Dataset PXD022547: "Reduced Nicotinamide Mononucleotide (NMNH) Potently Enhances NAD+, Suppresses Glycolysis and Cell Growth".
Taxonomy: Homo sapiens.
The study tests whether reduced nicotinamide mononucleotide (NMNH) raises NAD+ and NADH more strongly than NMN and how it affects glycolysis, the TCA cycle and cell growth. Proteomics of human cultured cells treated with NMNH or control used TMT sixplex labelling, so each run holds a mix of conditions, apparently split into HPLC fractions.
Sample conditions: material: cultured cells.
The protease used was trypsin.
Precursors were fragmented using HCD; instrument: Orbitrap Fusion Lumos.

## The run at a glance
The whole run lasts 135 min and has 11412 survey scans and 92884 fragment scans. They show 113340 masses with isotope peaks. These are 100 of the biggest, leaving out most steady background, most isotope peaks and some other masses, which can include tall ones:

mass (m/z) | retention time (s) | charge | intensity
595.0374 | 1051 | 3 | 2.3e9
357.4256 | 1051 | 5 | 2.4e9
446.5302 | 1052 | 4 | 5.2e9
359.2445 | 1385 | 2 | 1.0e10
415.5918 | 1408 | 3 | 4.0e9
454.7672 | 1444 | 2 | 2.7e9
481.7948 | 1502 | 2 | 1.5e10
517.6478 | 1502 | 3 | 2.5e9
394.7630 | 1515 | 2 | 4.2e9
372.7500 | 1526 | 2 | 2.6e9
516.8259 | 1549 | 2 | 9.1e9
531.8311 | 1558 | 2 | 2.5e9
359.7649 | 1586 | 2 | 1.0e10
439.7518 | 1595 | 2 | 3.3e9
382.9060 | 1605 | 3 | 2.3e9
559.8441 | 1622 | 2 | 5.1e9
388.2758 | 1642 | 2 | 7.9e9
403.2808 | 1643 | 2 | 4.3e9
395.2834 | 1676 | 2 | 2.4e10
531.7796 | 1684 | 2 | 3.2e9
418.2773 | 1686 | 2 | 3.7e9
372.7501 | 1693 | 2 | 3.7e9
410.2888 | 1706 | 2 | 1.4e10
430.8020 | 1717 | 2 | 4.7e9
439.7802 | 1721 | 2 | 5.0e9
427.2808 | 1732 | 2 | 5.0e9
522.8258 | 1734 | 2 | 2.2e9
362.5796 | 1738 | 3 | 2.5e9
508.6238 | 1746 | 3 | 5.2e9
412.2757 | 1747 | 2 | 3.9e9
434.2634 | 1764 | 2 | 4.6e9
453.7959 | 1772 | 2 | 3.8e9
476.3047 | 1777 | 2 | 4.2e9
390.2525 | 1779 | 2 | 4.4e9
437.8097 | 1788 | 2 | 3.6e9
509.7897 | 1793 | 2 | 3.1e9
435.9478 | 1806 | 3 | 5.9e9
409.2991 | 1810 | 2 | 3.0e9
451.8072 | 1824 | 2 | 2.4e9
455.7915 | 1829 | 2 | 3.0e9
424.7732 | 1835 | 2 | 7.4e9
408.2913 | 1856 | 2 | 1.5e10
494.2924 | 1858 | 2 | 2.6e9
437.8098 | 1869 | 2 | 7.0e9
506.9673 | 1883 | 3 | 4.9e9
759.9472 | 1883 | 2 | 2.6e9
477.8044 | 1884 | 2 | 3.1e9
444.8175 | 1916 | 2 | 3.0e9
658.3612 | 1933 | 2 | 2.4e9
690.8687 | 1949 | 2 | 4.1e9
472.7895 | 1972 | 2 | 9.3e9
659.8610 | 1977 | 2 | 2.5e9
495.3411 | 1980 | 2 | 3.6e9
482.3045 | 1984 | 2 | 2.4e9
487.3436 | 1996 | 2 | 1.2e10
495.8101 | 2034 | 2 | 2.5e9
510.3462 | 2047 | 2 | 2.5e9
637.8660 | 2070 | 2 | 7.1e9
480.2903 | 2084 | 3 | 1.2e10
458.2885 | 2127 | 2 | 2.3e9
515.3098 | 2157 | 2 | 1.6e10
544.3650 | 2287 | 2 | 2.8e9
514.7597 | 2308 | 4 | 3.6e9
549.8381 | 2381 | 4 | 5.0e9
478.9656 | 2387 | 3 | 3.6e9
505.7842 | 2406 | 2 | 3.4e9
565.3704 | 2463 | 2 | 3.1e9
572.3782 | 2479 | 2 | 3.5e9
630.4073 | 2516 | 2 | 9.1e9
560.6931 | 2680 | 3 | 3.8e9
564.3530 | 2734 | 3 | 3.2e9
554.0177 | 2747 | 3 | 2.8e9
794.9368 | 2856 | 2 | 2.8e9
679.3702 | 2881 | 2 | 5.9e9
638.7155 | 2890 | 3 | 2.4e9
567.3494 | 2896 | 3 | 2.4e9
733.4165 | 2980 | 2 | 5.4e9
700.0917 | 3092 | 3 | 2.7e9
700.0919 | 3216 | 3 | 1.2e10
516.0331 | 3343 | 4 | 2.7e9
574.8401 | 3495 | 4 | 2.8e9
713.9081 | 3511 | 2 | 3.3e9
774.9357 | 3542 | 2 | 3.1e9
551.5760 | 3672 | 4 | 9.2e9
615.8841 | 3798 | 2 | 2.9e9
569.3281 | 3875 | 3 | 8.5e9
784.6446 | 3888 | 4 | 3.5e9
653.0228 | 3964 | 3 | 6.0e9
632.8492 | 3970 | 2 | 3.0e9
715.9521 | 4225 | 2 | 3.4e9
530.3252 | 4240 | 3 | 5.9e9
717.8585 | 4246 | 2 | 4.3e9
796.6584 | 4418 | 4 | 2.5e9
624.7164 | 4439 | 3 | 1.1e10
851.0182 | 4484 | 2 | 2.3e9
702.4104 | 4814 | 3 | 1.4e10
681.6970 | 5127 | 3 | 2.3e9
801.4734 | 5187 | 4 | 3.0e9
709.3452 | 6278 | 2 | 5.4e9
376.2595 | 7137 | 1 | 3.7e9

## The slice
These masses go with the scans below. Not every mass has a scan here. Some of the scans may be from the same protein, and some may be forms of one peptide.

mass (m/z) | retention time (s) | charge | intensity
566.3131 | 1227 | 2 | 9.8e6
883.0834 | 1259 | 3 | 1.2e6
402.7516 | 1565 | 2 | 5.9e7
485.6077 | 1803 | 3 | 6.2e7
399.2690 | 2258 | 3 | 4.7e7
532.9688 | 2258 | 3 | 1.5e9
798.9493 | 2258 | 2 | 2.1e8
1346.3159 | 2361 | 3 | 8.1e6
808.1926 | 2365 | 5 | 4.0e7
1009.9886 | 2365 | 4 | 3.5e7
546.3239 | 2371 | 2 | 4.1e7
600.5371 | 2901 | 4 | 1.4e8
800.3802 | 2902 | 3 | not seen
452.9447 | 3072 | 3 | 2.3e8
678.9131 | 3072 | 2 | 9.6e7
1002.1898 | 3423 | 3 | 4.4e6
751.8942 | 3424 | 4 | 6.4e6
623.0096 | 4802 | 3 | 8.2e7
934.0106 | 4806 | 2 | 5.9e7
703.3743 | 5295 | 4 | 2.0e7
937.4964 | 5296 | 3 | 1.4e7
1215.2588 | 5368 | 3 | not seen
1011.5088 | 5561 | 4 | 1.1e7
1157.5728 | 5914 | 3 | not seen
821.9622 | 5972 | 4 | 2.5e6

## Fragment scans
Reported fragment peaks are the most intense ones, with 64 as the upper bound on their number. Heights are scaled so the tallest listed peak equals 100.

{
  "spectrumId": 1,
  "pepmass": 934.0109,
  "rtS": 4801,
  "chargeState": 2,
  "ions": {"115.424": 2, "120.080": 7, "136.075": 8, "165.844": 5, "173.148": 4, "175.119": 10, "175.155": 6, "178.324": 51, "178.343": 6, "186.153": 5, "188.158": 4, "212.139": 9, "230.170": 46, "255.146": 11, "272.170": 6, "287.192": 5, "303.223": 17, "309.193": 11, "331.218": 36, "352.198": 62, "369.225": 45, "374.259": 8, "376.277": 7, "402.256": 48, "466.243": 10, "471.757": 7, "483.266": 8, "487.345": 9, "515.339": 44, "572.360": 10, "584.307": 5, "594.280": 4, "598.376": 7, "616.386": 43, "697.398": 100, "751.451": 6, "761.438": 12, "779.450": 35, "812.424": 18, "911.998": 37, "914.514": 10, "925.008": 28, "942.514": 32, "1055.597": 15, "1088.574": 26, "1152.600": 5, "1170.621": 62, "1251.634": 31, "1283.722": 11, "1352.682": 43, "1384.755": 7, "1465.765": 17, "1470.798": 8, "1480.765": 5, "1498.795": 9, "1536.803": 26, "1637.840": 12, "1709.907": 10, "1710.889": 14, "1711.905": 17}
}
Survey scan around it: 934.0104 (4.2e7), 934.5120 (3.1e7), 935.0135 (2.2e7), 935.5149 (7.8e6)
Sequence: [TMT6plex]-TALTYYLDITNPPR
Probability correct: 99%
Assigned peaks: 697.398 -> y6, 1170.621 -> b8, 352.198 -> y3-NH3, 402.256 -> b2, 230.170 -> intact tag, 369.225 -> y3, 515.339 -> b3, 616.386 -> b4, 1352.682 -> y11, 331.218 -> b1, 779.450 -> b5, 942.514 -> b6, 1251.634 -> y10, 925.008 -> prec-H2O++, 1088.574 -> y9, 1536.803 -> y13, 812.424 -> y7, 303.223 -> a1, 1465.765 -> y12, 1055.597 -> b7, 761.438 -> b5-H2O, 255.146 -> y2-NH3, 914.514 -> a6, 466.243 -> y4-NH3, 175.119 -> y1, 1498.795 -> b11, 487.345 -> a3, 374.259 -> a2, 1470.798 -> a11, 483.266 -> y4, 136.075 -> immonium Y, 598.376 -> b4-H2O, 1384.755 -> b10, 272.170 -> y2, 751.451 -> a5

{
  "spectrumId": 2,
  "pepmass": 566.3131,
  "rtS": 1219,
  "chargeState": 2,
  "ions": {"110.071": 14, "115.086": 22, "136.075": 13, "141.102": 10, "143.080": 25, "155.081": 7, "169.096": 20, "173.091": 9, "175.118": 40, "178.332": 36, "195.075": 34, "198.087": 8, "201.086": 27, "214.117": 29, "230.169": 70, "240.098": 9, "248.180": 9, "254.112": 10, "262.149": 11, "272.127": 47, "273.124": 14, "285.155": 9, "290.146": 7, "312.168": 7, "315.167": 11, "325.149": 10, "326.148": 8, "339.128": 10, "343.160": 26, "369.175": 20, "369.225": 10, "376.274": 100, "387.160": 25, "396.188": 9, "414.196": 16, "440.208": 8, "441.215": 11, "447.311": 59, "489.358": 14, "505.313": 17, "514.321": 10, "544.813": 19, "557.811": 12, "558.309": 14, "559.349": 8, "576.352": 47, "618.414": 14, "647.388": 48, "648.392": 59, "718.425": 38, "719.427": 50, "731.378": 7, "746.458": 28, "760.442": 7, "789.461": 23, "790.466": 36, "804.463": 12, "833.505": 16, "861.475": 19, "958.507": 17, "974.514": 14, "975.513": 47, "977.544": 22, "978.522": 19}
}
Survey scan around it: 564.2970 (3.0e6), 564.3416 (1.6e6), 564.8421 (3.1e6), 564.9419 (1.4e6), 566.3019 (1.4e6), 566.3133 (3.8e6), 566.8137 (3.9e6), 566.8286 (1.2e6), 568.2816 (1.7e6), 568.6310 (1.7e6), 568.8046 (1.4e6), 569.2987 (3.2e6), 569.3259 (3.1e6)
Sequence: AAAEAAAEAK[TMT6plex]
Probability correct: 99%
Assigned peaks: 376.274 -> y1, 230.169 -> intact tag, 447.311 -> y2, 647.388 -> y4, 576.352 -> y3, 718.425 -> y5, 214.117 -> b3, 343.160 -> b4, 143.080 -> b2, 789.461 -> y6, 115.086 -> a2, 414.196 -> b5, 315.167 -> a4, 325.149 -> b4-H2O, 396.188 -> b5-H2O

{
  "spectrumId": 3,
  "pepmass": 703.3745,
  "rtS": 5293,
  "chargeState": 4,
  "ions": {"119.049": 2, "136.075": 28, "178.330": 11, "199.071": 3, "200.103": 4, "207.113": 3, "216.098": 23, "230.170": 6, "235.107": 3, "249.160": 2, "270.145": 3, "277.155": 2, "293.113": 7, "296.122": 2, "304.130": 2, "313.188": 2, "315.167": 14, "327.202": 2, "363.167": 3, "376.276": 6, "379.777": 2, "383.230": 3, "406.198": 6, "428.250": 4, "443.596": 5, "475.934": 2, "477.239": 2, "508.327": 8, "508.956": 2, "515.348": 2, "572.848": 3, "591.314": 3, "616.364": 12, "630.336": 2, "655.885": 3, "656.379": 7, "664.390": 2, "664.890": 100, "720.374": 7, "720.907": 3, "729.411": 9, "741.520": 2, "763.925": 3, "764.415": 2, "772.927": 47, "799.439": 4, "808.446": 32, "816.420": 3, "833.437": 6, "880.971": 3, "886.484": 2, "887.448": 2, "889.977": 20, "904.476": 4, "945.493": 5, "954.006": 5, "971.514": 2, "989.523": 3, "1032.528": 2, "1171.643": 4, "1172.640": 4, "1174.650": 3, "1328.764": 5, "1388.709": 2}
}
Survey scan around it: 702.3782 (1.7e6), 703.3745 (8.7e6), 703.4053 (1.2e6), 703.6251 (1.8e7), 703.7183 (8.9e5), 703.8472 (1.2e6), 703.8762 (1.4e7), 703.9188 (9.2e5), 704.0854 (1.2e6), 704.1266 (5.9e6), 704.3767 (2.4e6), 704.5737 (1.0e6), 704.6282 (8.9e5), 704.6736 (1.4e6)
Sequence: TNVLYELAQYASEPSEQELLRK[TMT6plex]
Probability correct: 99%
Assigned peaks: 664.890 -> y9++, 772.927 -> y11++, 808.446 -> y12++, 136.075 -> immonium Y, 216.098 -> b2, 889.977 -> y13++, 315.167 -> b3, 616.364 -> y8++, 729.411 -> y10++, 508.327 -> y6++, 293.113 -> internal YE, 656.379 -> y9-NH3++, 376.276 -> y1, 230.170 -> intact tag, 406.198 -> internal LYE, 833.437 -> b7, 945.493 -> y14-NH3++, 443.596 -> y9+++, 954.006 -> y14++, 1328.764 -> y9, 799.439 -> y12-H2O++, 200.103 -> internal AQ, 428.250 -> b4, 904.476 -> b8, 199.071 -> b2-NH3, 880.971 -> y13-H2O++, 655.885 -> y9-H2O++, 591.314 -> b5, 572.848 -> y7++, 816.420 -> b7-NH3, 207.113 -> internal YA-CO, 989.523 -> y15++, 363.167 -> internal AQY, 235.107 -> internal YA, 763.925 -> y11-H2O++, 1032.528 -> b9, 249.160 -> internal LY-CO, 764.415 -> y11-NH3++, 515.348 -> y2-NH3, 741.520 -> y4-NH3, 277.155 -> internal LY, 379.777 -> y4++, 887.448 -> b8-NH3, 327.202 -> internal NVL, 313.188 -> internal LAQ

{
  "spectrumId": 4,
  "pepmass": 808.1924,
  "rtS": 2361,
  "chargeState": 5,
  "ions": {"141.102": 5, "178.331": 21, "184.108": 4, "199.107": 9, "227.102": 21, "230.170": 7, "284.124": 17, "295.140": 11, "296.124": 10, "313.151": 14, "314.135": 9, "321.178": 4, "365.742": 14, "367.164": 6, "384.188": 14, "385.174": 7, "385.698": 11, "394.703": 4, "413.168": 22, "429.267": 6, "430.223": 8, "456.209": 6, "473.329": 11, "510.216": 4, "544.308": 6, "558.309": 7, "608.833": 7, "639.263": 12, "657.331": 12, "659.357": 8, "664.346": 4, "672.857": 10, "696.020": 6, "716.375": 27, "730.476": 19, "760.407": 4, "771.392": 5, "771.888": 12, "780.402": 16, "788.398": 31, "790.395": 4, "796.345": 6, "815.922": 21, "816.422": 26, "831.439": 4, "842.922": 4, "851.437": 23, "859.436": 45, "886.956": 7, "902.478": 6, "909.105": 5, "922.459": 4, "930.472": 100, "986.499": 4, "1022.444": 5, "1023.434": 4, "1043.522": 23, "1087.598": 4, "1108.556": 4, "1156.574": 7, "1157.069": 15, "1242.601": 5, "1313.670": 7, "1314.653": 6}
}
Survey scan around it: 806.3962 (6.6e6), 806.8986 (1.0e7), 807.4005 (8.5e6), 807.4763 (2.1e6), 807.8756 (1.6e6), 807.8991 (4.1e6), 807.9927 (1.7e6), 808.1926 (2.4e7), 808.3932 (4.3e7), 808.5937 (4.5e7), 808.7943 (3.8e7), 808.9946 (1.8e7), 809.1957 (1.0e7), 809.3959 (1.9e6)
Sequence: [TMT6plex]-AQETEAAPSQAPADEPEPESAAAQSQENQDTRPK[TMT6plex]
Probability correct: 99%
Assigned peaks: 930.472 -> b7, 859.436 -> b6, 788.398 -> b5, 716.375 -> y10++, 816.422 -> y12++ isotope, 1043.522 -> y17++, 851.437 -> y13++, 413.168 -> internal PADE, 227.102 -> internal EP, 815.922 -> y12++, 730.476 -> y4, 284.124 -> internal PAD, 780.402 -> y11++, 1157.069 -> y19++ isotope, 384.188 -> internal APSQ, 365.742 -> y4++, 313.151 -> internal PSQ, 771.888 -> y11-NH3++, 639.263 -> internal PADEPE, 473.329 -> y2, 295.140 -> internal PSQ-H2O, 672.857 -> y9++, 296.124 -> internal PES-H2O, 199.107 -> internal EP-CO, 314.135 -> internal PES, 659.357 -> b4, 608.833 -> y8++, 886.956 -> y14++, 558.309 -> b3, 1156.574 -> y19++, 385.174 -> internal PESA, 230.170 -> intact tag, 429.267 -> b2, 902.478 -> a7, 696.020 -> y17+++, 456.209 -> internal PESAA, 544.308 -> y7++, 842.922 -> y13-NH3++, 831.439 -> a6, 1087.598 -> y7, 664.346 -> y9-NH3++, 760.407 -> a5, 510.216 -> internal PADEP

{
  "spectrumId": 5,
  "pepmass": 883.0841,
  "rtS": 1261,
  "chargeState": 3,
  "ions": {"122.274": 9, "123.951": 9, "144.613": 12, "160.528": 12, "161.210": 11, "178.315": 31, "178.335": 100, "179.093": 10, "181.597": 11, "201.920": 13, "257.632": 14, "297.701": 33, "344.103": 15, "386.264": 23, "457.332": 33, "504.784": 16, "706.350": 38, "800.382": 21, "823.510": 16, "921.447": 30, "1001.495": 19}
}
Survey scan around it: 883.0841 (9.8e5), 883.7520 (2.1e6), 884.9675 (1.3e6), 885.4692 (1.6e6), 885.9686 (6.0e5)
Sequence: VK[TMT6plex]HLDGEEDGSSDQSQASGTTGGR
Probability correct: 60%
Other candidates: something else (40%)
Assigned peaks: 706.350 -> y8, 297.701 -> b3++, 457.332 -> b2, 921.447 -> y10, 504.784 -> b7++

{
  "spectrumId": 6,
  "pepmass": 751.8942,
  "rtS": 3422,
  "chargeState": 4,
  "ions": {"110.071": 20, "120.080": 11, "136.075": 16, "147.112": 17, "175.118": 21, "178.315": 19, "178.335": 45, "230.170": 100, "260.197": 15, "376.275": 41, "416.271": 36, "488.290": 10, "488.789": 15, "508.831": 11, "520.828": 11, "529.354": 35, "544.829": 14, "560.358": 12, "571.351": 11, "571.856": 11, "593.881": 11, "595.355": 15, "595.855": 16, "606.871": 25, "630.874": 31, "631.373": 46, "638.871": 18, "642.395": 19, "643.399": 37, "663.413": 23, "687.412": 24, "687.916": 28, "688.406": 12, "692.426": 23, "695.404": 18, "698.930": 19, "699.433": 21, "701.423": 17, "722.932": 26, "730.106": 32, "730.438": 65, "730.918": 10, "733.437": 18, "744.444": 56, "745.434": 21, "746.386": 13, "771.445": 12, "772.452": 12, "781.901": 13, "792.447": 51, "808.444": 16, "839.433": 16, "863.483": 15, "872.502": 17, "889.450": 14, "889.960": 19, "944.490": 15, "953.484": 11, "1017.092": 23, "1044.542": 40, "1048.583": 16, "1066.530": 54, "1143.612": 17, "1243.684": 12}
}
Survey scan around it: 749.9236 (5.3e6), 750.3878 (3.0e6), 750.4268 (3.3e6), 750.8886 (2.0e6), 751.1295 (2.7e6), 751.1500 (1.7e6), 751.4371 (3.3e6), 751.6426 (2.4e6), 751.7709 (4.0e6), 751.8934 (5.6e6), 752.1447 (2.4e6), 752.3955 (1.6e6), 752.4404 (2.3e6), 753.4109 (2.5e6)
Sequence: [TMT6plex]-SVLNTQPEQTNAGEVASSLSSTEIRR isolated at M+1
Probability correct: 90%
Assigned peaks: 230.170 -> intact tag, 744.444 -> b5, 1066.530 -> y20++, 643.399 -> b4, 416.271 -> b2, 529.354 -> b3, 175.118 -> y1, 889.960 -> y17++ isotope, 872.502 -> b6, 1048.583 -> y9, 944.490 -> y18-H2O++, 889.450 -> y17++, 746.386 -> y14++, 781.901 -> y15++, 953.484 -> y18++

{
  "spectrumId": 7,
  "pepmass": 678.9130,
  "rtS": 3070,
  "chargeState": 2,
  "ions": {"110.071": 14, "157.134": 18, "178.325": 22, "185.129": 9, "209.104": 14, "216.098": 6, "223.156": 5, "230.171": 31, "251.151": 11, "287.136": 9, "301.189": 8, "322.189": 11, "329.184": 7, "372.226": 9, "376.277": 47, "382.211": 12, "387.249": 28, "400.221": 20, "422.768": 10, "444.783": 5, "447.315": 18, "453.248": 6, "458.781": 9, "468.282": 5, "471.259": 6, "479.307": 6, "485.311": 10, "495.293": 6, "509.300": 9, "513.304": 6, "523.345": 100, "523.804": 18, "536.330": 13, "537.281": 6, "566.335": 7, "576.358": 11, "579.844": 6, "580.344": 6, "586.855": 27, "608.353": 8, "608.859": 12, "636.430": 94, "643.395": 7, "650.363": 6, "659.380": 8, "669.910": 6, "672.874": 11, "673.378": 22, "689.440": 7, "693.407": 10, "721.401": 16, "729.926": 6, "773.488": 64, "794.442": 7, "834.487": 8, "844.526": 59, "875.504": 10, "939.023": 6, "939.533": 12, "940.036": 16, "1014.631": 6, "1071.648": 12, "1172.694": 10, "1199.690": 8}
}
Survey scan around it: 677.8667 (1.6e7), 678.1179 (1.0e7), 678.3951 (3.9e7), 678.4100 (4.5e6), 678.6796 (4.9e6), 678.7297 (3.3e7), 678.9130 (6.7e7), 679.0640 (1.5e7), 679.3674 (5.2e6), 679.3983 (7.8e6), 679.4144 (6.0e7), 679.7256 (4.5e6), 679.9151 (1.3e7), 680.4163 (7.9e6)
Sequence: ALTGGIAHLFK[TMT6plex]
Probability correct: 99%
Assigned peaks: 523.345 -> y2, 636.430 -> y3, 773.488 -> y4, 844.526 -> y5, 376.277 -> y1, 230.171 -> intact tag, 586.855 -> y9++, 400.221 -> b5, 157.134 -> a2, 721.401 -> b8, 110.071 -> immonium H, 209.104 -> internal AH, 536.330 -> y8++, 382.211 -> b5-H2O, 1071.648 -> y8, 251.151 -> internal HL, 322.189 -> internal IAH, 422.768 -> y5++, 693.407 -> a8, 485.311 -> a6, 1172.694 -> y9, 185.129 -> b2, 372.226 -> a5, 834.487 -> b9, 566.335 -> b7-H2O, 643.395 -> y10++, 329.184 -> internal LTGG, 216.098 -> internal TGG, 495.293 -> b6-H2O, 669.910 -> prec-H2O++, 1014.631 -> y7, 479.307 -> y6++, 513.304 -> b6, 223.156 -> internal HL-CO

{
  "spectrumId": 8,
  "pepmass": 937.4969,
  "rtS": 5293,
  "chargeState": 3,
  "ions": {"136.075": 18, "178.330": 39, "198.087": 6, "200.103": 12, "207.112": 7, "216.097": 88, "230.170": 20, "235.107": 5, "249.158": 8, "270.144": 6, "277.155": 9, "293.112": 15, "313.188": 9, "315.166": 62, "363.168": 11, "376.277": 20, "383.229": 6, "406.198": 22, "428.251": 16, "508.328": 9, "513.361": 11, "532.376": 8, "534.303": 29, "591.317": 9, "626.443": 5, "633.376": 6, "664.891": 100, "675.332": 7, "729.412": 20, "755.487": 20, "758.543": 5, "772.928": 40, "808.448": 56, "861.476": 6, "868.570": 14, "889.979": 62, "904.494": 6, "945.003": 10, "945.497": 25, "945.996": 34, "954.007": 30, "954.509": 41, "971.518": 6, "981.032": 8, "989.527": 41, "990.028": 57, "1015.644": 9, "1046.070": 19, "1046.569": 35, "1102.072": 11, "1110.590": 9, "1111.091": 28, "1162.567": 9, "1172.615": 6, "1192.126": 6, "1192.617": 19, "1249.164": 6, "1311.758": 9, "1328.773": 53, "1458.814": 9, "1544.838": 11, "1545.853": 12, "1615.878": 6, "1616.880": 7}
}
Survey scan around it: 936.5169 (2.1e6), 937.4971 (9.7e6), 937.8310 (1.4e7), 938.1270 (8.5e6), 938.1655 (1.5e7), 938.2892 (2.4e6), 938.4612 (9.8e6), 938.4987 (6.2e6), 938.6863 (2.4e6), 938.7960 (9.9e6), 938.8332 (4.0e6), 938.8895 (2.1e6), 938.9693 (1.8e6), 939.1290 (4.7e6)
The same neutral mass as scan 3, at another charge and at about the same time. Shared peaks include scan 3's y9, y9++, y10++, y11++, y12++, y13++, y14++ and y15++.
Sequence: TNVLYELAQYASEPSEQELLRK[TMT6plex]
Probability correct: 99%
Assigned peaks: 664.891 -> y9++, 216.097 -> b2, 315.166 -> b3, 889.979 -> y13++, 990.028 -> y15++ isotope, 808.448 -> y12++, 1328.773 -> y9, 954.509 -> y14++ isotope, 989.527 -> y15++, 772.928 -> y11++, 1046.569 -> y16++ isotope, 945.996 -> y14-NH3++ isotope, 954.007 -> y14++, 945.497 -> y14-NH3++, 406.198 -> internal LYE, 230.170 -> intact tag, 376.277 -> y1, 729.412 -> y10++, 1046.070 -> y16++, 136.075 -> immonium Y, 428.251 -> b4, 293.112 -> internal YE, 1545.853 -> y11 isotope, 200.103 -> internal AQ, 1544.838 -> y11, 363.168 -> internal AQY, 1102.072 -> y17-NH3++, 945.003 -> y14-H2O++, 1015.644 -> y6, 1110.590 -> y17++, 313.188 -> internal LAQ, 591.317 -> b5, 277.155 -> internal LY, 1311.758 -> y9-NH3, 508.328 -> y6++, 532.376 -> y2, 249.158 -> internal LY-CO, 207.112 -> internal YA-CO, 1616.880 -> y12 isotope, 1192.126 -> y18++, 1615.878 -> y12, 198.087 -> b2-H2O, 235.107 -> internal YA, 758.543 -> y4

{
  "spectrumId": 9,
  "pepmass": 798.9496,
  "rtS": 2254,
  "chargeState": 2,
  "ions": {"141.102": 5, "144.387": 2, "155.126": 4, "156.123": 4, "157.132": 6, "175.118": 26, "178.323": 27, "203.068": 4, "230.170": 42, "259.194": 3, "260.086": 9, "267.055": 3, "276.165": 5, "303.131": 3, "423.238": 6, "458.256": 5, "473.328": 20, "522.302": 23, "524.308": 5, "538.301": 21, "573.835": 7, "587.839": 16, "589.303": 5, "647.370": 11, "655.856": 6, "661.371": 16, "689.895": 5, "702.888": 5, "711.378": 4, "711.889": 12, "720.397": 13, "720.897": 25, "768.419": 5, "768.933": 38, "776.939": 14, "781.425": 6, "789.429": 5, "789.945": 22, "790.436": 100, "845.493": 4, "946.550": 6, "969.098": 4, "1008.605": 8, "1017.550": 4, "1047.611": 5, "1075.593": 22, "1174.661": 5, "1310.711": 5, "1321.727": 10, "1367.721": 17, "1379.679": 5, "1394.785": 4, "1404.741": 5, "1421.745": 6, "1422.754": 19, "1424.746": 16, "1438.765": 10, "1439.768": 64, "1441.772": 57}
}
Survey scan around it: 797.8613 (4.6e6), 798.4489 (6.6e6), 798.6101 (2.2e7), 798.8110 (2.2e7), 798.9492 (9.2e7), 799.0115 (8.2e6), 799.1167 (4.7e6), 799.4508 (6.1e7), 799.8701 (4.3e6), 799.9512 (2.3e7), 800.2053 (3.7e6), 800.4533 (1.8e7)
Sequence: [TMT6plex]-GGNMK[TMT6plex]EVFTR
Probability correct: 99%
Assigned peaks: 790.436 -> prec-NH3++, 230.170 -> intact tag, 175.118 -> y1, 522.302 -> y4, 1075.593 -> b6, 789.945 -> prec-H2O++, 538.301 -> b6++, 1422.754 -> b9, 661.371 -> b8++, 587.839 -> b7++, 711.889 -> b9++, 1321.727 -> b8, 1008.605 -> y6, 946.550 -> b5, 655.856 -> y9++, 423.238 -> y3, 276.165 -> y2, 589.303 -> b4, 1174.661 -> b7, 702.888 -> b9-H2O++, 458.256 -> b3, 1310.711 -> y9, 1394.785 -> a9, 259.194 -> a1

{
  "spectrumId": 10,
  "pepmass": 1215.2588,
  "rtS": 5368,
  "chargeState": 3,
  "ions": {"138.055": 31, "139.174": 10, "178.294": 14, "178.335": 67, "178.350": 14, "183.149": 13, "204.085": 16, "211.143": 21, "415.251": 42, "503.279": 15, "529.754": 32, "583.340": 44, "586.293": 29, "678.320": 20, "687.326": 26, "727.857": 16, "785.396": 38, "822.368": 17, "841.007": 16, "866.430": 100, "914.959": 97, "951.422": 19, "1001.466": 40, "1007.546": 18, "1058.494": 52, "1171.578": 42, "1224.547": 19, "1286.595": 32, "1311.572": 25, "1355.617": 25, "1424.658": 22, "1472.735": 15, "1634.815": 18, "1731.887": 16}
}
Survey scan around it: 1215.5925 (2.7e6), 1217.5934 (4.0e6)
Sequence: [TMT6plex]-GQPASDTDGLDSVEAAAPPPILSSSVEWSTSGER isolated at M+1
Probability correct: 90%
Assigned peaks: 866.430 -> y16++, 914.959 -> y17++, 1058.494 -> b9, 583.340 -> b4, 415.251 -> b2, 1171.578 -> b10, 1001.466 -> b8, 785.396 -> b6, 1286.595 -> b11, 1355.617 -> b12-H2O, 1311.572 -> y12, 1424.658 -> y13, 211.143 -> internal PI, 1224.547 -> y11, 951.422 -> y8, 1634.815 -> y15, 822.368 -> y7, 1731.887 -> y16, 1472.735 -> b13, 183.149 -> internal PI-CO

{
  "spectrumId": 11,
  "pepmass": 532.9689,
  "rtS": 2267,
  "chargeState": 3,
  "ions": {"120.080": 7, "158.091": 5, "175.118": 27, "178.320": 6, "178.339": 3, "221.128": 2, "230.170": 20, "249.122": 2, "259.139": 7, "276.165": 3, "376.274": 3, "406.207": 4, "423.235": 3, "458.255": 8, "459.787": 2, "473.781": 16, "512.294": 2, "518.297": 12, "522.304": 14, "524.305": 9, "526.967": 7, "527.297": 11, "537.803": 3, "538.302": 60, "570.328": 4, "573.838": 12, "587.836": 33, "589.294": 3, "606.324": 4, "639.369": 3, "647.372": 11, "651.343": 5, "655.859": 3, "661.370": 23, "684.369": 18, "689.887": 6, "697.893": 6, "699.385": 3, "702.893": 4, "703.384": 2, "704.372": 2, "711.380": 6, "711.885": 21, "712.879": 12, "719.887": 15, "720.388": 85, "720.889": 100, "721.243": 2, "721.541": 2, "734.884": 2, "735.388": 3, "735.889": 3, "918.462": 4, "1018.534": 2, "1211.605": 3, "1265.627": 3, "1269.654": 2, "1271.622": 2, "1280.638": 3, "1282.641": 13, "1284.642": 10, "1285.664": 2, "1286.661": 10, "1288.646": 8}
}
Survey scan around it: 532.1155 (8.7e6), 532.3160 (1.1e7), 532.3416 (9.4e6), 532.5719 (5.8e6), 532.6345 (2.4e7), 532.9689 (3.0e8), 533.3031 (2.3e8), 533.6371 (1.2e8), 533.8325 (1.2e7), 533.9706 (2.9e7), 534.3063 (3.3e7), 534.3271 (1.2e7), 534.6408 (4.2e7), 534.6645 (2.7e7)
Same neutral mass as scan 9, in a different charge state and at about the same time. The peaks in common include scan 9's b7++, b8++, b9++, y1, y2, y3, y4 and y9++.
Sequence: [TMT6plex]-GGNMK[TMT6plex]EVFTR
Probability correct: 99%
Assigned peaks: 538.302 -> b6++, 587.836 -> b7++, 175.118 -> y1, 661.370 -> b8++, 711.885 -> b9++, 230.170 -> intact tag, 473.781 -> b5++, 522.304 -> y4, 527.297 -> prec-NH3+++, 458.255 -> b3, 259.139 -> y2-NH3, 120.080 -> immonium F, 526.967 -> prec-H2O+++, 651.343 -> y5, 158.091 -> y1-NH3, 702.893 -> b9-H2O++, 570.328 -> y7++, 406.207 -> y3-NH3, 423.235 -> y3, 655.859 -> y9++, 589.294 -> b4, 276.165 -> y2, 703.384 -> b9-NH3++

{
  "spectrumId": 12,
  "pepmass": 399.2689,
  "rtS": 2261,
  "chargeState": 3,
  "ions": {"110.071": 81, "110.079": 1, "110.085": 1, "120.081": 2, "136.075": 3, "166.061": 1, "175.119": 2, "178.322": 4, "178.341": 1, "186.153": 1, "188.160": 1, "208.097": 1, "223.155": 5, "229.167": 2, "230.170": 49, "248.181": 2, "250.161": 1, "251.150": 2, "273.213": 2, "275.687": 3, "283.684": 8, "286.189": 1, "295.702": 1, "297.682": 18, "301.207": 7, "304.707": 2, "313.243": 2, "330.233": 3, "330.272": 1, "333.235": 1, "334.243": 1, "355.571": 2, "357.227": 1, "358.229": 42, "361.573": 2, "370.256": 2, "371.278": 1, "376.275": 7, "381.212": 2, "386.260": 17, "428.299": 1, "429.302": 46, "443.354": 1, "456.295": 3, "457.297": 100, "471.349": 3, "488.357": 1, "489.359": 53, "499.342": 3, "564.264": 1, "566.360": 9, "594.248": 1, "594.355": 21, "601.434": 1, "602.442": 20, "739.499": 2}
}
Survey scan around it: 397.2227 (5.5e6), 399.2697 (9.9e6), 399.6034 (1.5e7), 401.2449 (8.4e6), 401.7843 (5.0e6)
Sequence: [TMT6plex]-AGVHIK[TMT6plex]L
Probability correct: 95%
Assigned peaks: 457.297 -> b3, 110.071 -> immonium H, 489.359 -> y2, 230.170 -> intact tag, 429.302 -> a3, 358.229 -> b2, 594.355 -> b4, 602.442 -> y3, 297.682 -> b4++, 566.360 -> a4, 301.207 -> b1, 223.155 -> internal HI-CO, 471.349 -> y2-H2O, 330.233 -> a2, 273.213 -> a1, 251.150 -> internal HI, 739.499 -> y4, 370.256 -> y4++

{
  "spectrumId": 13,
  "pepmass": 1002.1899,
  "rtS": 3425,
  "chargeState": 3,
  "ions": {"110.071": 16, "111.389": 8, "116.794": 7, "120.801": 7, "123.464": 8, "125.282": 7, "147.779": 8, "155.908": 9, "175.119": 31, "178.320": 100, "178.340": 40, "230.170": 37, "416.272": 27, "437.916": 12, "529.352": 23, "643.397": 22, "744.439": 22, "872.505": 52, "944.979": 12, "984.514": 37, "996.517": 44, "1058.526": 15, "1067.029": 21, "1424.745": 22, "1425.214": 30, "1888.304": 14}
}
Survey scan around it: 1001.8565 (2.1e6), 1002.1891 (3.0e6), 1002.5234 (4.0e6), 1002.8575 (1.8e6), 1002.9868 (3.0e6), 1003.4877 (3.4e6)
Sequence: [TMT6plex]-SVLNTQPEQTNAGEVASSLSSTEIRR isolated at M+1
Probability correct: 60%
Other candidates: something else (40%)
Assigned peaks: 872.505 -> b6, 230.170 -> intact tag, 175.119 -> y1, 416.272 -> b2, 529.352 -> b3, 643.397 -> b4, 1424.745 -> b11-NH3, 744.439 -> b5, 944.979 -> y18-NH3++

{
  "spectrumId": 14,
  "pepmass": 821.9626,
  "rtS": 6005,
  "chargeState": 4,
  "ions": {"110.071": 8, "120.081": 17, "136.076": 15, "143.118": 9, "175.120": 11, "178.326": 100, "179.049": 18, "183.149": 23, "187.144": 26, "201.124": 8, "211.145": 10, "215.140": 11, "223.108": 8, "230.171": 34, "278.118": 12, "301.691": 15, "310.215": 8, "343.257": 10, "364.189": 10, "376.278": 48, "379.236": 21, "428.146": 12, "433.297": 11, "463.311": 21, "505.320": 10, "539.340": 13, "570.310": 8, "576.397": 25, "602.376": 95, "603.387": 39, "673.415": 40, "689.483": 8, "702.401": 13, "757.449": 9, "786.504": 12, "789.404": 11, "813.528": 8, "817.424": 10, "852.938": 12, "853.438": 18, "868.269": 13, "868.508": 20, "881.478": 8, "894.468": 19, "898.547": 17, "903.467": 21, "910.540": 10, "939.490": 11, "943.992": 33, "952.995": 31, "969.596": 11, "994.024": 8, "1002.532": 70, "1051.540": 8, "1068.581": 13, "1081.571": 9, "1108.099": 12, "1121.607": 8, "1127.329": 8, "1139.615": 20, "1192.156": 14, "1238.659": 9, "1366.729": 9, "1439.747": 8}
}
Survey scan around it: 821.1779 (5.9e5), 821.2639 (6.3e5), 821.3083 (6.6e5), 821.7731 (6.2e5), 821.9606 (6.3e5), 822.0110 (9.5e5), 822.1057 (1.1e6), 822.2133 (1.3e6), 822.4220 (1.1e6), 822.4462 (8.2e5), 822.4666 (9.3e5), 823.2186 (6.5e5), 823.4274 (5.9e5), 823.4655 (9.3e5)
Sequence: [TMT6plex]-GSFSNASGLFEIHGATVVPIVSVLAPEK[TMT6plex]
Probability correct: 90%
Assigned peaks: 602.376 -> y3, 1002.532 -> b18++, 376.278 -> y1, 673.415 -> y4, 230.171 -> intact tag, 943.992 -> b17-H2O++, 952.995 -> b17++, 903.467 -> b16++, 894.468 -> b16-H2O++, 853.438 -> b15++ isotope, 120.081 -> immonium F, 301.691 -> y3++, 786.504 -> y5, 852.938 -> b15++, 505.320 -> y2, 817.424 -> b14++, 1439.747 -> b12, 110.071 -> immonium H, 310.215 -> internal VPI, 994.024 -> b18-NH3++

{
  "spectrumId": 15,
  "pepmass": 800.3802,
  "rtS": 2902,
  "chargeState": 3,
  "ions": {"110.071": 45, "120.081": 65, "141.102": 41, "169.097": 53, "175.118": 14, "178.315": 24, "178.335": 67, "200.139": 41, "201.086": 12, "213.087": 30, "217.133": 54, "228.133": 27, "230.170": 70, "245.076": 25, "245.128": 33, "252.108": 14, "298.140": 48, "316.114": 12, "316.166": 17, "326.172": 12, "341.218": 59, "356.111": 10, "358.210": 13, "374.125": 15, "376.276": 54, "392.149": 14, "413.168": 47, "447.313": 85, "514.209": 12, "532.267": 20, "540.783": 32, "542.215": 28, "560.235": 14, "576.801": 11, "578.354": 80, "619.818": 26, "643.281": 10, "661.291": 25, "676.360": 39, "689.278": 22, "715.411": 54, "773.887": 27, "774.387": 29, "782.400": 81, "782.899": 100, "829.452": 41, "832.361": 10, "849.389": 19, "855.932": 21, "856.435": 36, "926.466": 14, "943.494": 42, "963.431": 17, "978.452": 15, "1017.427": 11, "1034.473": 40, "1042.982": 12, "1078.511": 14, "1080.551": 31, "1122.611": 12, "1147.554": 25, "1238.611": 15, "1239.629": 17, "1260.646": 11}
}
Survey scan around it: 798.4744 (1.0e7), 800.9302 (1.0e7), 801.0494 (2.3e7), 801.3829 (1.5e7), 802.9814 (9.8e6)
Sequence: FPAEDEFPDLSAHNNHMAK[TMT6plex]
Probability correct: 99%
Assigned peaks: 782.899 -> y12++ isotope, 447.313 -> y2, 782.400 -> y12++, 578.354 -> y3, 230.170 -> intact tag, 120.081 -> immonium F, 217.133 -> a2, 376.276 -> y1, 715.411 -> y4, 169.097 -> internal PA, 298.140 -> internal PAE, 413.168 -> internal PAED, 110.071 -> immonium H, 943.494 -> y6, 141.102 -> internal PA-CO, 829.452 -> y5, 676.360 -> y10++, 856.435 -> y13++ isotope, 245.128 -> b2, 540.783 -> y7++, 1080.551 -> y7, 213.087 -> internal PD, 774.387 -> y12-NH3++ isotope, 773.887 -> y12-NH3++, 619.818 -> y9++, 245.076 -> internal ED, 689.278 -> b6, 855.932 -> y13++, 532.267 -> y7-NH3++, 316.166 -> b3, 560.235 -> b5, 252.108 -> internal HN, 926.466 -> y6-NH3, 358.210 -> y4++, 316.114 -> internal AED, 201.086 -> internal AE, 326.172 -> internal PDL

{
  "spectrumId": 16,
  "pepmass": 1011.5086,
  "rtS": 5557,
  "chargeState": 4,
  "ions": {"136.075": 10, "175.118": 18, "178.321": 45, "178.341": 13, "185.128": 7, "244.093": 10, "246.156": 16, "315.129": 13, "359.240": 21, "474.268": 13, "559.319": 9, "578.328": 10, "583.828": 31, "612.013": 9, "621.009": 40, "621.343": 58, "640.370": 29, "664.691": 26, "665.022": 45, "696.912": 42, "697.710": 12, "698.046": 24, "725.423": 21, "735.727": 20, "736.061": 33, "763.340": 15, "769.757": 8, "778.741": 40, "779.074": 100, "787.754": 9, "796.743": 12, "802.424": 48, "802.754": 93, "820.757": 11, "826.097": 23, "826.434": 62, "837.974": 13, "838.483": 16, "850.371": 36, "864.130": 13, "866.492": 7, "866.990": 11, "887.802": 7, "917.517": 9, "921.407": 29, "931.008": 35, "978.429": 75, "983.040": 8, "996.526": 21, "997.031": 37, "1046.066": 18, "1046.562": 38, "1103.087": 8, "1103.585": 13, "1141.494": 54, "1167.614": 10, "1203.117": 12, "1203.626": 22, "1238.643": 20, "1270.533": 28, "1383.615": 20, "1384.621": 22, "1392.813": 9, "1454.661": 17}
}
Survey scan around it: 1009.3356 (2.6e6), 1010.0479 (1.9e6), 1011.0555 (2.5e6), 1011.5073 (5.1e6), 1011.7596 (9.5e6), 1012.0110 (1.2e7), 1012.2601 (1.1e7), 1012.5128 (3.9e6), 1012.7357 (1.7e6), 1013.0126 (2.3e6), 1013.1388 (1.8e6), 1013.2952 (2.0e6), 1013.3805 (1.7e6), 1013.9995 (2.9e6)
Sequence: [TMT6plex]-STDRVLGAHILGPGAGEMVNEAALALEYGASC[Carbamidomethyl]EDIAR
Probability correct: 99%
Assigned peaks: 779.074 -> b21+++ isotope, 802.754 -> b22+++ isotope, 978.429 -> y9, 826.434 -> b23+++ isotope, 621.343 -> b17+++ isotope, 1141.494 -> y10, 802.424 -> b22+++, 665.022 -> b18+++ isotope, 696.912 -> b11++, 621.009 -> b17+++, 778.741 -> b21+++, 1046.562 -> b19++ isotope, 997.031 -> b18++ isotope, 850.371 -> y7, 931.008 -> b17++, 736.061 -> b20+++ isotope, 583.828 -> b9++, 640.370 -> b10++, 921.407 -> y8, 1270.533 -> y11, 664.691 -> b18+++, 698.046 -> b19+++ isotope, 826.097 -> b23+++, 1203.626 -> b22++ isotope, 1384.621 -> y12 isotope, 996.526 -> b18++, 725.423 -> b12++, 359.240 -> y3, 1383.615 -> y12, 1238.643 -> b23++, 735.727 -> b20+++, 1046.066 -> b19++, 175.118 -> y1, 1454.661 -> y13, 246.156 -> y2, 838.483 -> b15++ isotope, 763.340 -> y6, 837.974 -> b15++, 315.129 -> internal NEA, 474.268 -> y4, 1103.585 -> b20++ isotope, 697.710 -> b19+++, 1203.117 -> b22++, 866.990 -> b16++ isotope, 136.075 -> immonium Y, 244.093 -> internal NE, 1167.614 -> b21++, 1392.813 -> b11, 1103.087 -> b20++, 866.492 -> b16++, 185.128 -> internal AL

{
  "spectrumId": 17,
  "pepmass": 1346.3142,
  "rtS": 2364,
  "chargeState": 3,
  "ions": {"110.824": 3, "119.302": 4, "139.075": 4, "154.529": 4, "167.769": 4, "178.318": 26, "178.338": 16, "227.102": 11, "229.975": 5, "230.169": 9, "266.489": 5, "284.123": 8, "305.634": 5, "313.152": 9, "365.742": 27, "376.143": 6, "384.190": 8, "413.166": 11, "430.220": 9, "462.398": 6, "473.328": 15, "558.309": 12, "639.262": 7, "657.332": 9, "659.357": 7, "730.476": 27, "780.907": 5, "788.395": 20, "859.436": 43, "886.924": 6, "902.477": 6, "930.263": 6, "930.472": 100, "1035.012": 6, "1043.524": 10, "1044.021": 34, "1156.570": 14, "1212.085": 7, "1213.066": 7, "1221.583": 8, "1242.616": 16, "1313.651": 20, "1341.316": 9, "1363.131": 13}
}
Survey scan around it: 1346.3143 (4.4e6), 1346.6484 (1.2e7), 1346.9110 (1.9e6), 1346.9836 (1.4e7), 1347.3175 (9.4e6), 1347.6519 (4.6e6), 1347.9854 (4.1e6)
The same neutral mass as scan 4, in a different charge state and at about the same time. Shared peaks include scan 4's b5, b6, b7, y2, y4, y4++, y17++ and y19++.
Sequence: [TMT6plex]-AQETEAAPSQAPADEPEPESAAAQSQENQDTRPK[TMT6plex]
Probability correct: 90%
Assigned peaks: 930.472 -> b7, 859.436 -> b6, 730.476 -> y4, 365.742 -> y4++, 1313.651 -> b11, 788.395 -> b5, 1242.616 -> b10, 473.328 -> y2, 1156.570 -> y19++, 558.309 -> b3, 227.102 -> internal EP, 413.166 -> internal PADE, 1043.524 -> y17++, 313.152 -> internal PSQ, 230.169 -> intact tag, 284.123 -> internal PAD, 384.190 -> internal APSQ, 1212.085 -> y20-H2O++, 639.262 -> internal PADEPE, 659.357 -> b4, 902.477 -> a7, 1035.012 -> y17-NH3++

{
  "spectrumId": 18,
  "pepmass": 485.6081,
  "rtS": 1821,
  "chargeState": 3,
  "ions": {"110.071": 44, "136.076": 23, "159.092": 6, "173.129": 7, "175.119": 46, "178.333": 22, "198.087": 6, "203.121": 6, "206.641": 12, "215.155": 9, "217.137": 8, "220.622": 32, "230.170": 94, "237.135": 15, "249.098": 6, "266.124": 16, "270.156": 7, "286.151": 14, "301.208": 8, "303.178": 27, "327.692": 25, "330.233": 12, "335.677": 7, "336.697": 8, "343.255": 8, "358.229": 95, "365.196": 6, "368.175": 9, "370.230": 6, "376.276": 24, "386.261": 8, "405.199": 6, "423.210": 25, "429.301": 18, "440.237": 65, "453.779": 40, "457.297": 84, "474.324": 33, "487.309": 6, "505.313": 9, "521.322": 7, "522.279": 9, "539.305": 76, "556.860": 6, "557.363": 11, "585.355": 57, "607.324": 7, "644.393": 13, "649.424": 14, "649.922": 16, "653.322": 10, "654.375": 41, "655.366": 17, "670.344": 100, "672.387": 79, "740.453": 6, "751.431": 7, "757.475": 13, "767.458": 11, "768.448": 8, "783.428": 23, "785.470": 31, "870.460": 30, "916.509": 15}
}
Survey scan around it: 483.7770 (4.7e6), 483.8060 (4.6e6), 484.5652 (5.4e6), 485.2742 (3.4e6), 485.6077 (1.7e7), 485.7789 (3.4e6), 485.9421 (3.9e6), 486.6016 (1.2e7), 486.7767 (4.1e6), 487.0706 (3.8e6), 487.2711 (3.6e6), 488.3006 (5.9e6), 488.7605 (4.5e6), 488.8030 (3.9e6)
Sequence: [TMT6plex]-QVQSLMVHQR
Probability correct: 99%
Assigned peaks: 670.344 -> y5, 358.229 -> b1, 230.170 -> intact tag, 457.297 -> b2, 672.387 -> b4, 539.305 -> y4, 440.237 -> y3, 585.355 -> b3, 175.119 -> y1, 110.071 -> immonium H, 654.375 -> b4-H2O, 220.622 -> y3++, 785.470 -> b5, 870.460 -> y7, 303.178 -> y2, 423.210 -> y3-NH3, 783.428 -> y6, 429.301 -> a2, 655.366 -> b4-NH3, 266.124 -> internal HQ, 916.509 -> b6, 237.135 -> internal VH, 286.151 -> y2-NH3, 757.475 -> a5, 644.393 -> a4, 330.233 -> a1, 767.458 -> b5-H2O, 557.363 -> a3, 653.322 -> y5-NH3, 522.279 -> y4-NH3, 368.175 -> internal MVH, 768.448 -> b5-NH3, 270.156 -> y4++, 335.677 -> y5++, 365.196 -> internal VHQ

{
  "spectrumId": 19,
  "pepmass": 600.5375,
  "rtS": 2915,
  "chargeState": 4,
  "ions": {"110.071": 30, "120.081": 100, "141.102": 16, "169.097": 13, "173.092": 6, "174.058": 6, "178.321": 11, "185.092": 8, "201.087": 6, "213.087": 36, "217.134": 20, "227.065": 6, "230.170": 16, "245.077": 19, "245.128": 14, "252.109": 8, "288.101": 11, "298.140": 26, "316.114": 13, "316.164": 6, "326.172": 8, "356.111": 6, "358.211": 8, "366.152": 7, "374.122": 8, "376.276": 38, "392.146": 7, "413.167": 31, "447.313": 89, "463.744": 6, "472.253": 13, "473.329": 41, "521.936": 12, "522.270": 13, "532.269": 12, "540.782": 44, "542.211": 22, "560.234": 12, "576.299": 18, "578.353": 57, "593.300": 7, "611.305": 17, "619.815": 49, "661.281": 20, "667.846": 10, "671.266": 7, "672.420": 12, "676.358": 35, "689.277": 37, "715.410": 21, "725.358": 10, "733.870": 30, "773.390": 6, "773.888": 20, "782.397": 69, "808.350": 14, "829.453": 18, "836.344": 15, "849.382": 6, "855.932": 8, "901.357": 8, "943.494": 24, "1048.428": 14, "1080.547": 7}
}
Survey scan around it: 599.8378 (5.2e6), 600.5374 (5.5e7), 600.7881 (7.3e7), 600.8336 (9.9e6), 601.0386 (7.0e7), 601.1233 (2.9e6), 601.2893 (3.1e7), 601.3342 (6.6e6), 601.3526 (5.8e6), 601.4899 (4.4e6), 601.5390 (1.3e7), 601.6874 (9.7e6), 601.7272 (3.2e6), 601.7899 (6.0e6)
Same neutral mass as scan 15, in a different charge state and at about the same time. The peaks in common include that scan's y5, y6, y7, y7++, y9++, y10++, y12++ and y13++.
Sequence: FPAEDEFPDLSAHNNHMAK[TMT6plex]
Probability correct: 98%
Assigned peaks: 120.081 -> immonium F, 447.313 -> y2, 782.397 -> y12++, 578.353 -> y3, 619.815 -> y9++, 540.782 -> y7++, 376.276 -> y1, 689.277 -> b6, 213.087 -> internal PD, 676.358 -> y10++, 413.167 -> internal PAED, 733.870 -> y11++, 110.071 -> immonium H, 298.140 -> internal PAE, 943.494 -> y6, 542.211 -> internal PAEDE, 715.410 -> y4, 661.281 -> a6, 773.888 -> y12-NH3++, 217.134 -> a2, 245.077 -> internal ED, 829.453 -> y5, 576.299 -> y8++, 611.305 -> y9-NH3++, 230.170 -> intact tag, 141.102 -> internal PA-CO, 836.344 -> b7, 245.128 -> b2, 1048.428 -> b9, 808.350 -> a7, 472.253 -> y6++, 169.097 -> internal PA, 522.270 -> y12+++ isotope, 316.114 -> internal AED, 521.936 -> y12+++, 532.269 -> y7-NH3++, 560.234 -> b5, 667.846 -> y10-NH3++, 725.358 -> y11-NH3++, 185.092 -> internal PD-CO, 358.211 -> y4++, 252.109 -> internal HN, 855.932 -> y13++, 326.172 -> internal PDL, 392.146 -> internal DEF, 671.266 -> b6-H2O, 1080.547 -> y7, 366.152 -> internal HNN, 173.092 -> internal AE-CO, 201.087 -> internal AE, 773.390 -> y12-H2O++, 227.065 -> internal ED-H2O, 316.164 -> b3

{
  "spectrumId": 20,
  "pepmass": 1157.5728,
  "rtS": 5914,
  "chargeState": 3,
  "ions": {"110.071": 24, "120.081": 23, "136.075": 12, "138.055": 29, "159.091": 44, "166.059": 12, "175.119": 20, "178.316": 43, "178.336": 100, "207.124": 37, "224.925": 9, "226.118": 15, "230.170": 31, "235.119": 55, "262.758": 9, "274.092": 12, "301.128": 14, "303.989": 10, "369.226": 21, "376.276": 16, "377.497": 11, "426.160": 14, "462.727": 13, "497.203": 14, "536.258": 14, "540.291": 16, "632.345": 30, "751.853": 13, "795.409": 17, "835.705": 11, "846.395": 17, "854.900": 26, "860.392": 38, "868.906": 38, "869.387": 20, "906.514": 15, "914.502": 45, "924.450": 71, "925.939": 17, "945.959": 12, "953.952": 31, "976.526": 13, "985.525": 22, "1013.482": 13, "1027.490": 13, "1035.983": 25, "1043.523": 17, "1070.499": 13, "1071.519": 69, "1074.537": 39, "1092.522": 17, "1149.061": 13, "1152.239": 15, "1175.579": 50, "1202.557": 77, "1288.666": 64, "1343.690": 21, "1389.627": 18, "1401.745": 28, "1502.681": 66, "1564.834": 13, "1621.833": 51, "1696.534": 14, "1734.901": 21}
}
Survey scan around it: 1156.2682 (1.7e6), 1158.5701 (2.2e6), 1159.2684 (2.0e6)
Sequence: [TMT6plex]-SK[Lactyl]DYEFMWNPHLGYILTC[Carbamidomethyl]PSNLGTGLR
Probability correct: 75%
Other candidates: something else (25%)
Assigned peaks: 1202.557 -> b7, 924.450 -> b5, 1071.519 -> b6, 1502.681 -> b9, 1288.666 -> y12, 235.119 -> internal PH, 1621.833 -> y15, 1175.579 -> y11, 914.502 -> y9, 159.091 -> immonium W, 1074.537 -> y10, 860.392 -> b11-NH3++, 868.906 -> b11++, 207.124 -> internal PH-CO, 953.952 -> b13++, 230.170 -> intact tag, 632.345 -> b3, 1401.745 -> y13, 110.071 -> immonium H, 120.081 -> immonium F, 1734.901 -> y16, 175.119 -> y1, 1043.523 -> a6, 795.409 -> b4, 301.128 -> internal WN, 536.258 -> b6++, 1564.834 -> y14, 751.853 -> b9++, 462.727 -> b5++, 136.075 -> immonium Y

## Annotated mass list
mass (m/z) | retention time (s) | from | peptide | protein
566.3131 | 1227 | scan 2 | AAAEAAAEAK[TMT6plex] | MAGED2
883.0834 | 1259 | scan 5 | VK[TMT6plex]HLDGEEDGSSDQSQASGTTGGR (uncertain) | MAGED2, if the peptide is right
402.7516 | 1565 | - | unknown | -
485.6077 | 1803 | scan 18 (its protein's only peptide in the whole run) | [TMT6plex]-QVQSLMVHQR | SMARCE1 (rests on one peptide)
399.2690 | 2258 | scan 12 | [TMT6plex]-AGVHIK[TMT6plex]L | CKB (or a close relative)
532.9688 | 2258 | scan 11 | [TMT6plex]-GGNMK[TMT6plex]EVFTR | CKB
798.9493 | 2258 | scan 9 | [TMT6plex]-GGNMK[TMT6plex]EVFTR | CKB
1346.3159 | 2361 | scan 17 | [TMT6plex]-AQETEAAPSQAPADEPEPESAAAQSQENQDTRPK[TMT6plex] | MAGED2
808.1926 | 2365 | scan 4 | [TMT6plex]-AQETEAAPSQAPADEPEPESAAAQSQENQDTRPK[TMT6plex] | MAGED2
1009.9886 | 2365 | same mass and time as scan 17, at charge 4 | [TMT6plex]-AQETEAAPSQAPADEPEPESAAAQSQENQDTRPK[TMT6plex] | MAGED2
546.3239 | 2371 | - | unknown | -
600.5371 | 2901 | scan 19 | FPAEDEFPDLSAHNNHMAK[TMT6plex] | CKB
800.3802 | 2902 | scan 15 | FPAEDEFPDLSAHNNHMAK[TMT6plex] | CKB
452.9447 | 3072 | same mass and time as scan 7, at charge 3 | ALTGGIAHLFK[TMT6plex] | DLD
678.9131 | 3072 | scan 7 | ALTGGIAHLFK[TMT6plex] | DLD
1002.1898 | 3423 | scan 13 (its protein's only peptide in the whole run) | [TMT6plex]-SVLNTQPEQTNAGEVASSLSSTEIRR isolated at M+1 (uncertain) | NSD3, if the peptide is right (rests on one peptide)
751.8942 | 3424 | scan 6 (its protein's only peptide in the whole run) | [TMT6plex]-SVLNTQPEQTNAGEVASSLSSTEIRR isolated at M+1 | NSD3 (rests on one peptide)
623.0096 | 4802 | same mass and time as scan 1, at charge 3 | [TMT6plex]-TALTYYLDITNPPR | POR
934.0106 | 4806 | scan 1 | [TMT6plex]-TALTYYLDITNPPR | POR
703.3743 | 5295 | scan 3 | TNVLYELAQYASEPSEQELLRK[TMT6plex] | POR
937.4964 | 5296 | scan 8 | TNVLYELAQYASEPSEQELLRK[TMT6plex] | POR
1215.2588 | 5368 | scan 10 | [TMT6plex]-GQPASDTDGLDSVEAAAPPPILSSSVEWSTSGER isolated at M+1 | EIF2AK4
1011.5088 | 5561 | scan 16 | [TMT6plex]-STDRVLGAHILGPGAGEMVNEAALALEYGASC[Carbamidomethyl]EDIAR | DLD
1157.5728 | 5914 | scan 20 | [TMT6plex]-SK[Lactyl]DYEFMWNPHLGYILTC[Carbamidomethyl]PSNLGTGLR (uncertain) | CKB, if the peptide is right
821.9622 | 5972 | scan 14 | [TMT6plex]-GSFSNASGLFEIHGATVVPIVSVLAPEK[TMT6plex] | EIF2AK4

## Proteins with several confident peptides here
- Scans 1, 3 and 8: 2 peptides of NADPH--cytochrome P450 reductase (POR, P16435). These scans cover residues 369-404 of its 677 residues.
- Scans 2, 4 and 17: 2 peptides of Melanoma-associated antigen D2 (MAGED2, Q9UNF1). These scans cover residues 138-171 and 485-494 of its 606 residues. Scan 5 may belong here too.
- Scans 7 and 16: 2 peptides of Dihydrolipoyl dehydrogenase, mitochondrial (DLD, P09622). These scans cover residues 133-143 and 446-482 of its 509 residues.
- Scans 9, 11, 12, 15 and 19: 3 peptides of Creatine kinase B-type (CKB, P12277). These scans cover residues 14-32, 243-252 and 293-299 of its 381 residues. 1 of the peptides could also come from a close relative. Scan 20 may belong here too.
- Scans 10 and 14: 2 peptides of eIF-2-alpha kinase GCN2 (EIF2AK4, Q9P2K8). These scans cover residues 684-717 and 1514-1541 of its 1649 residues.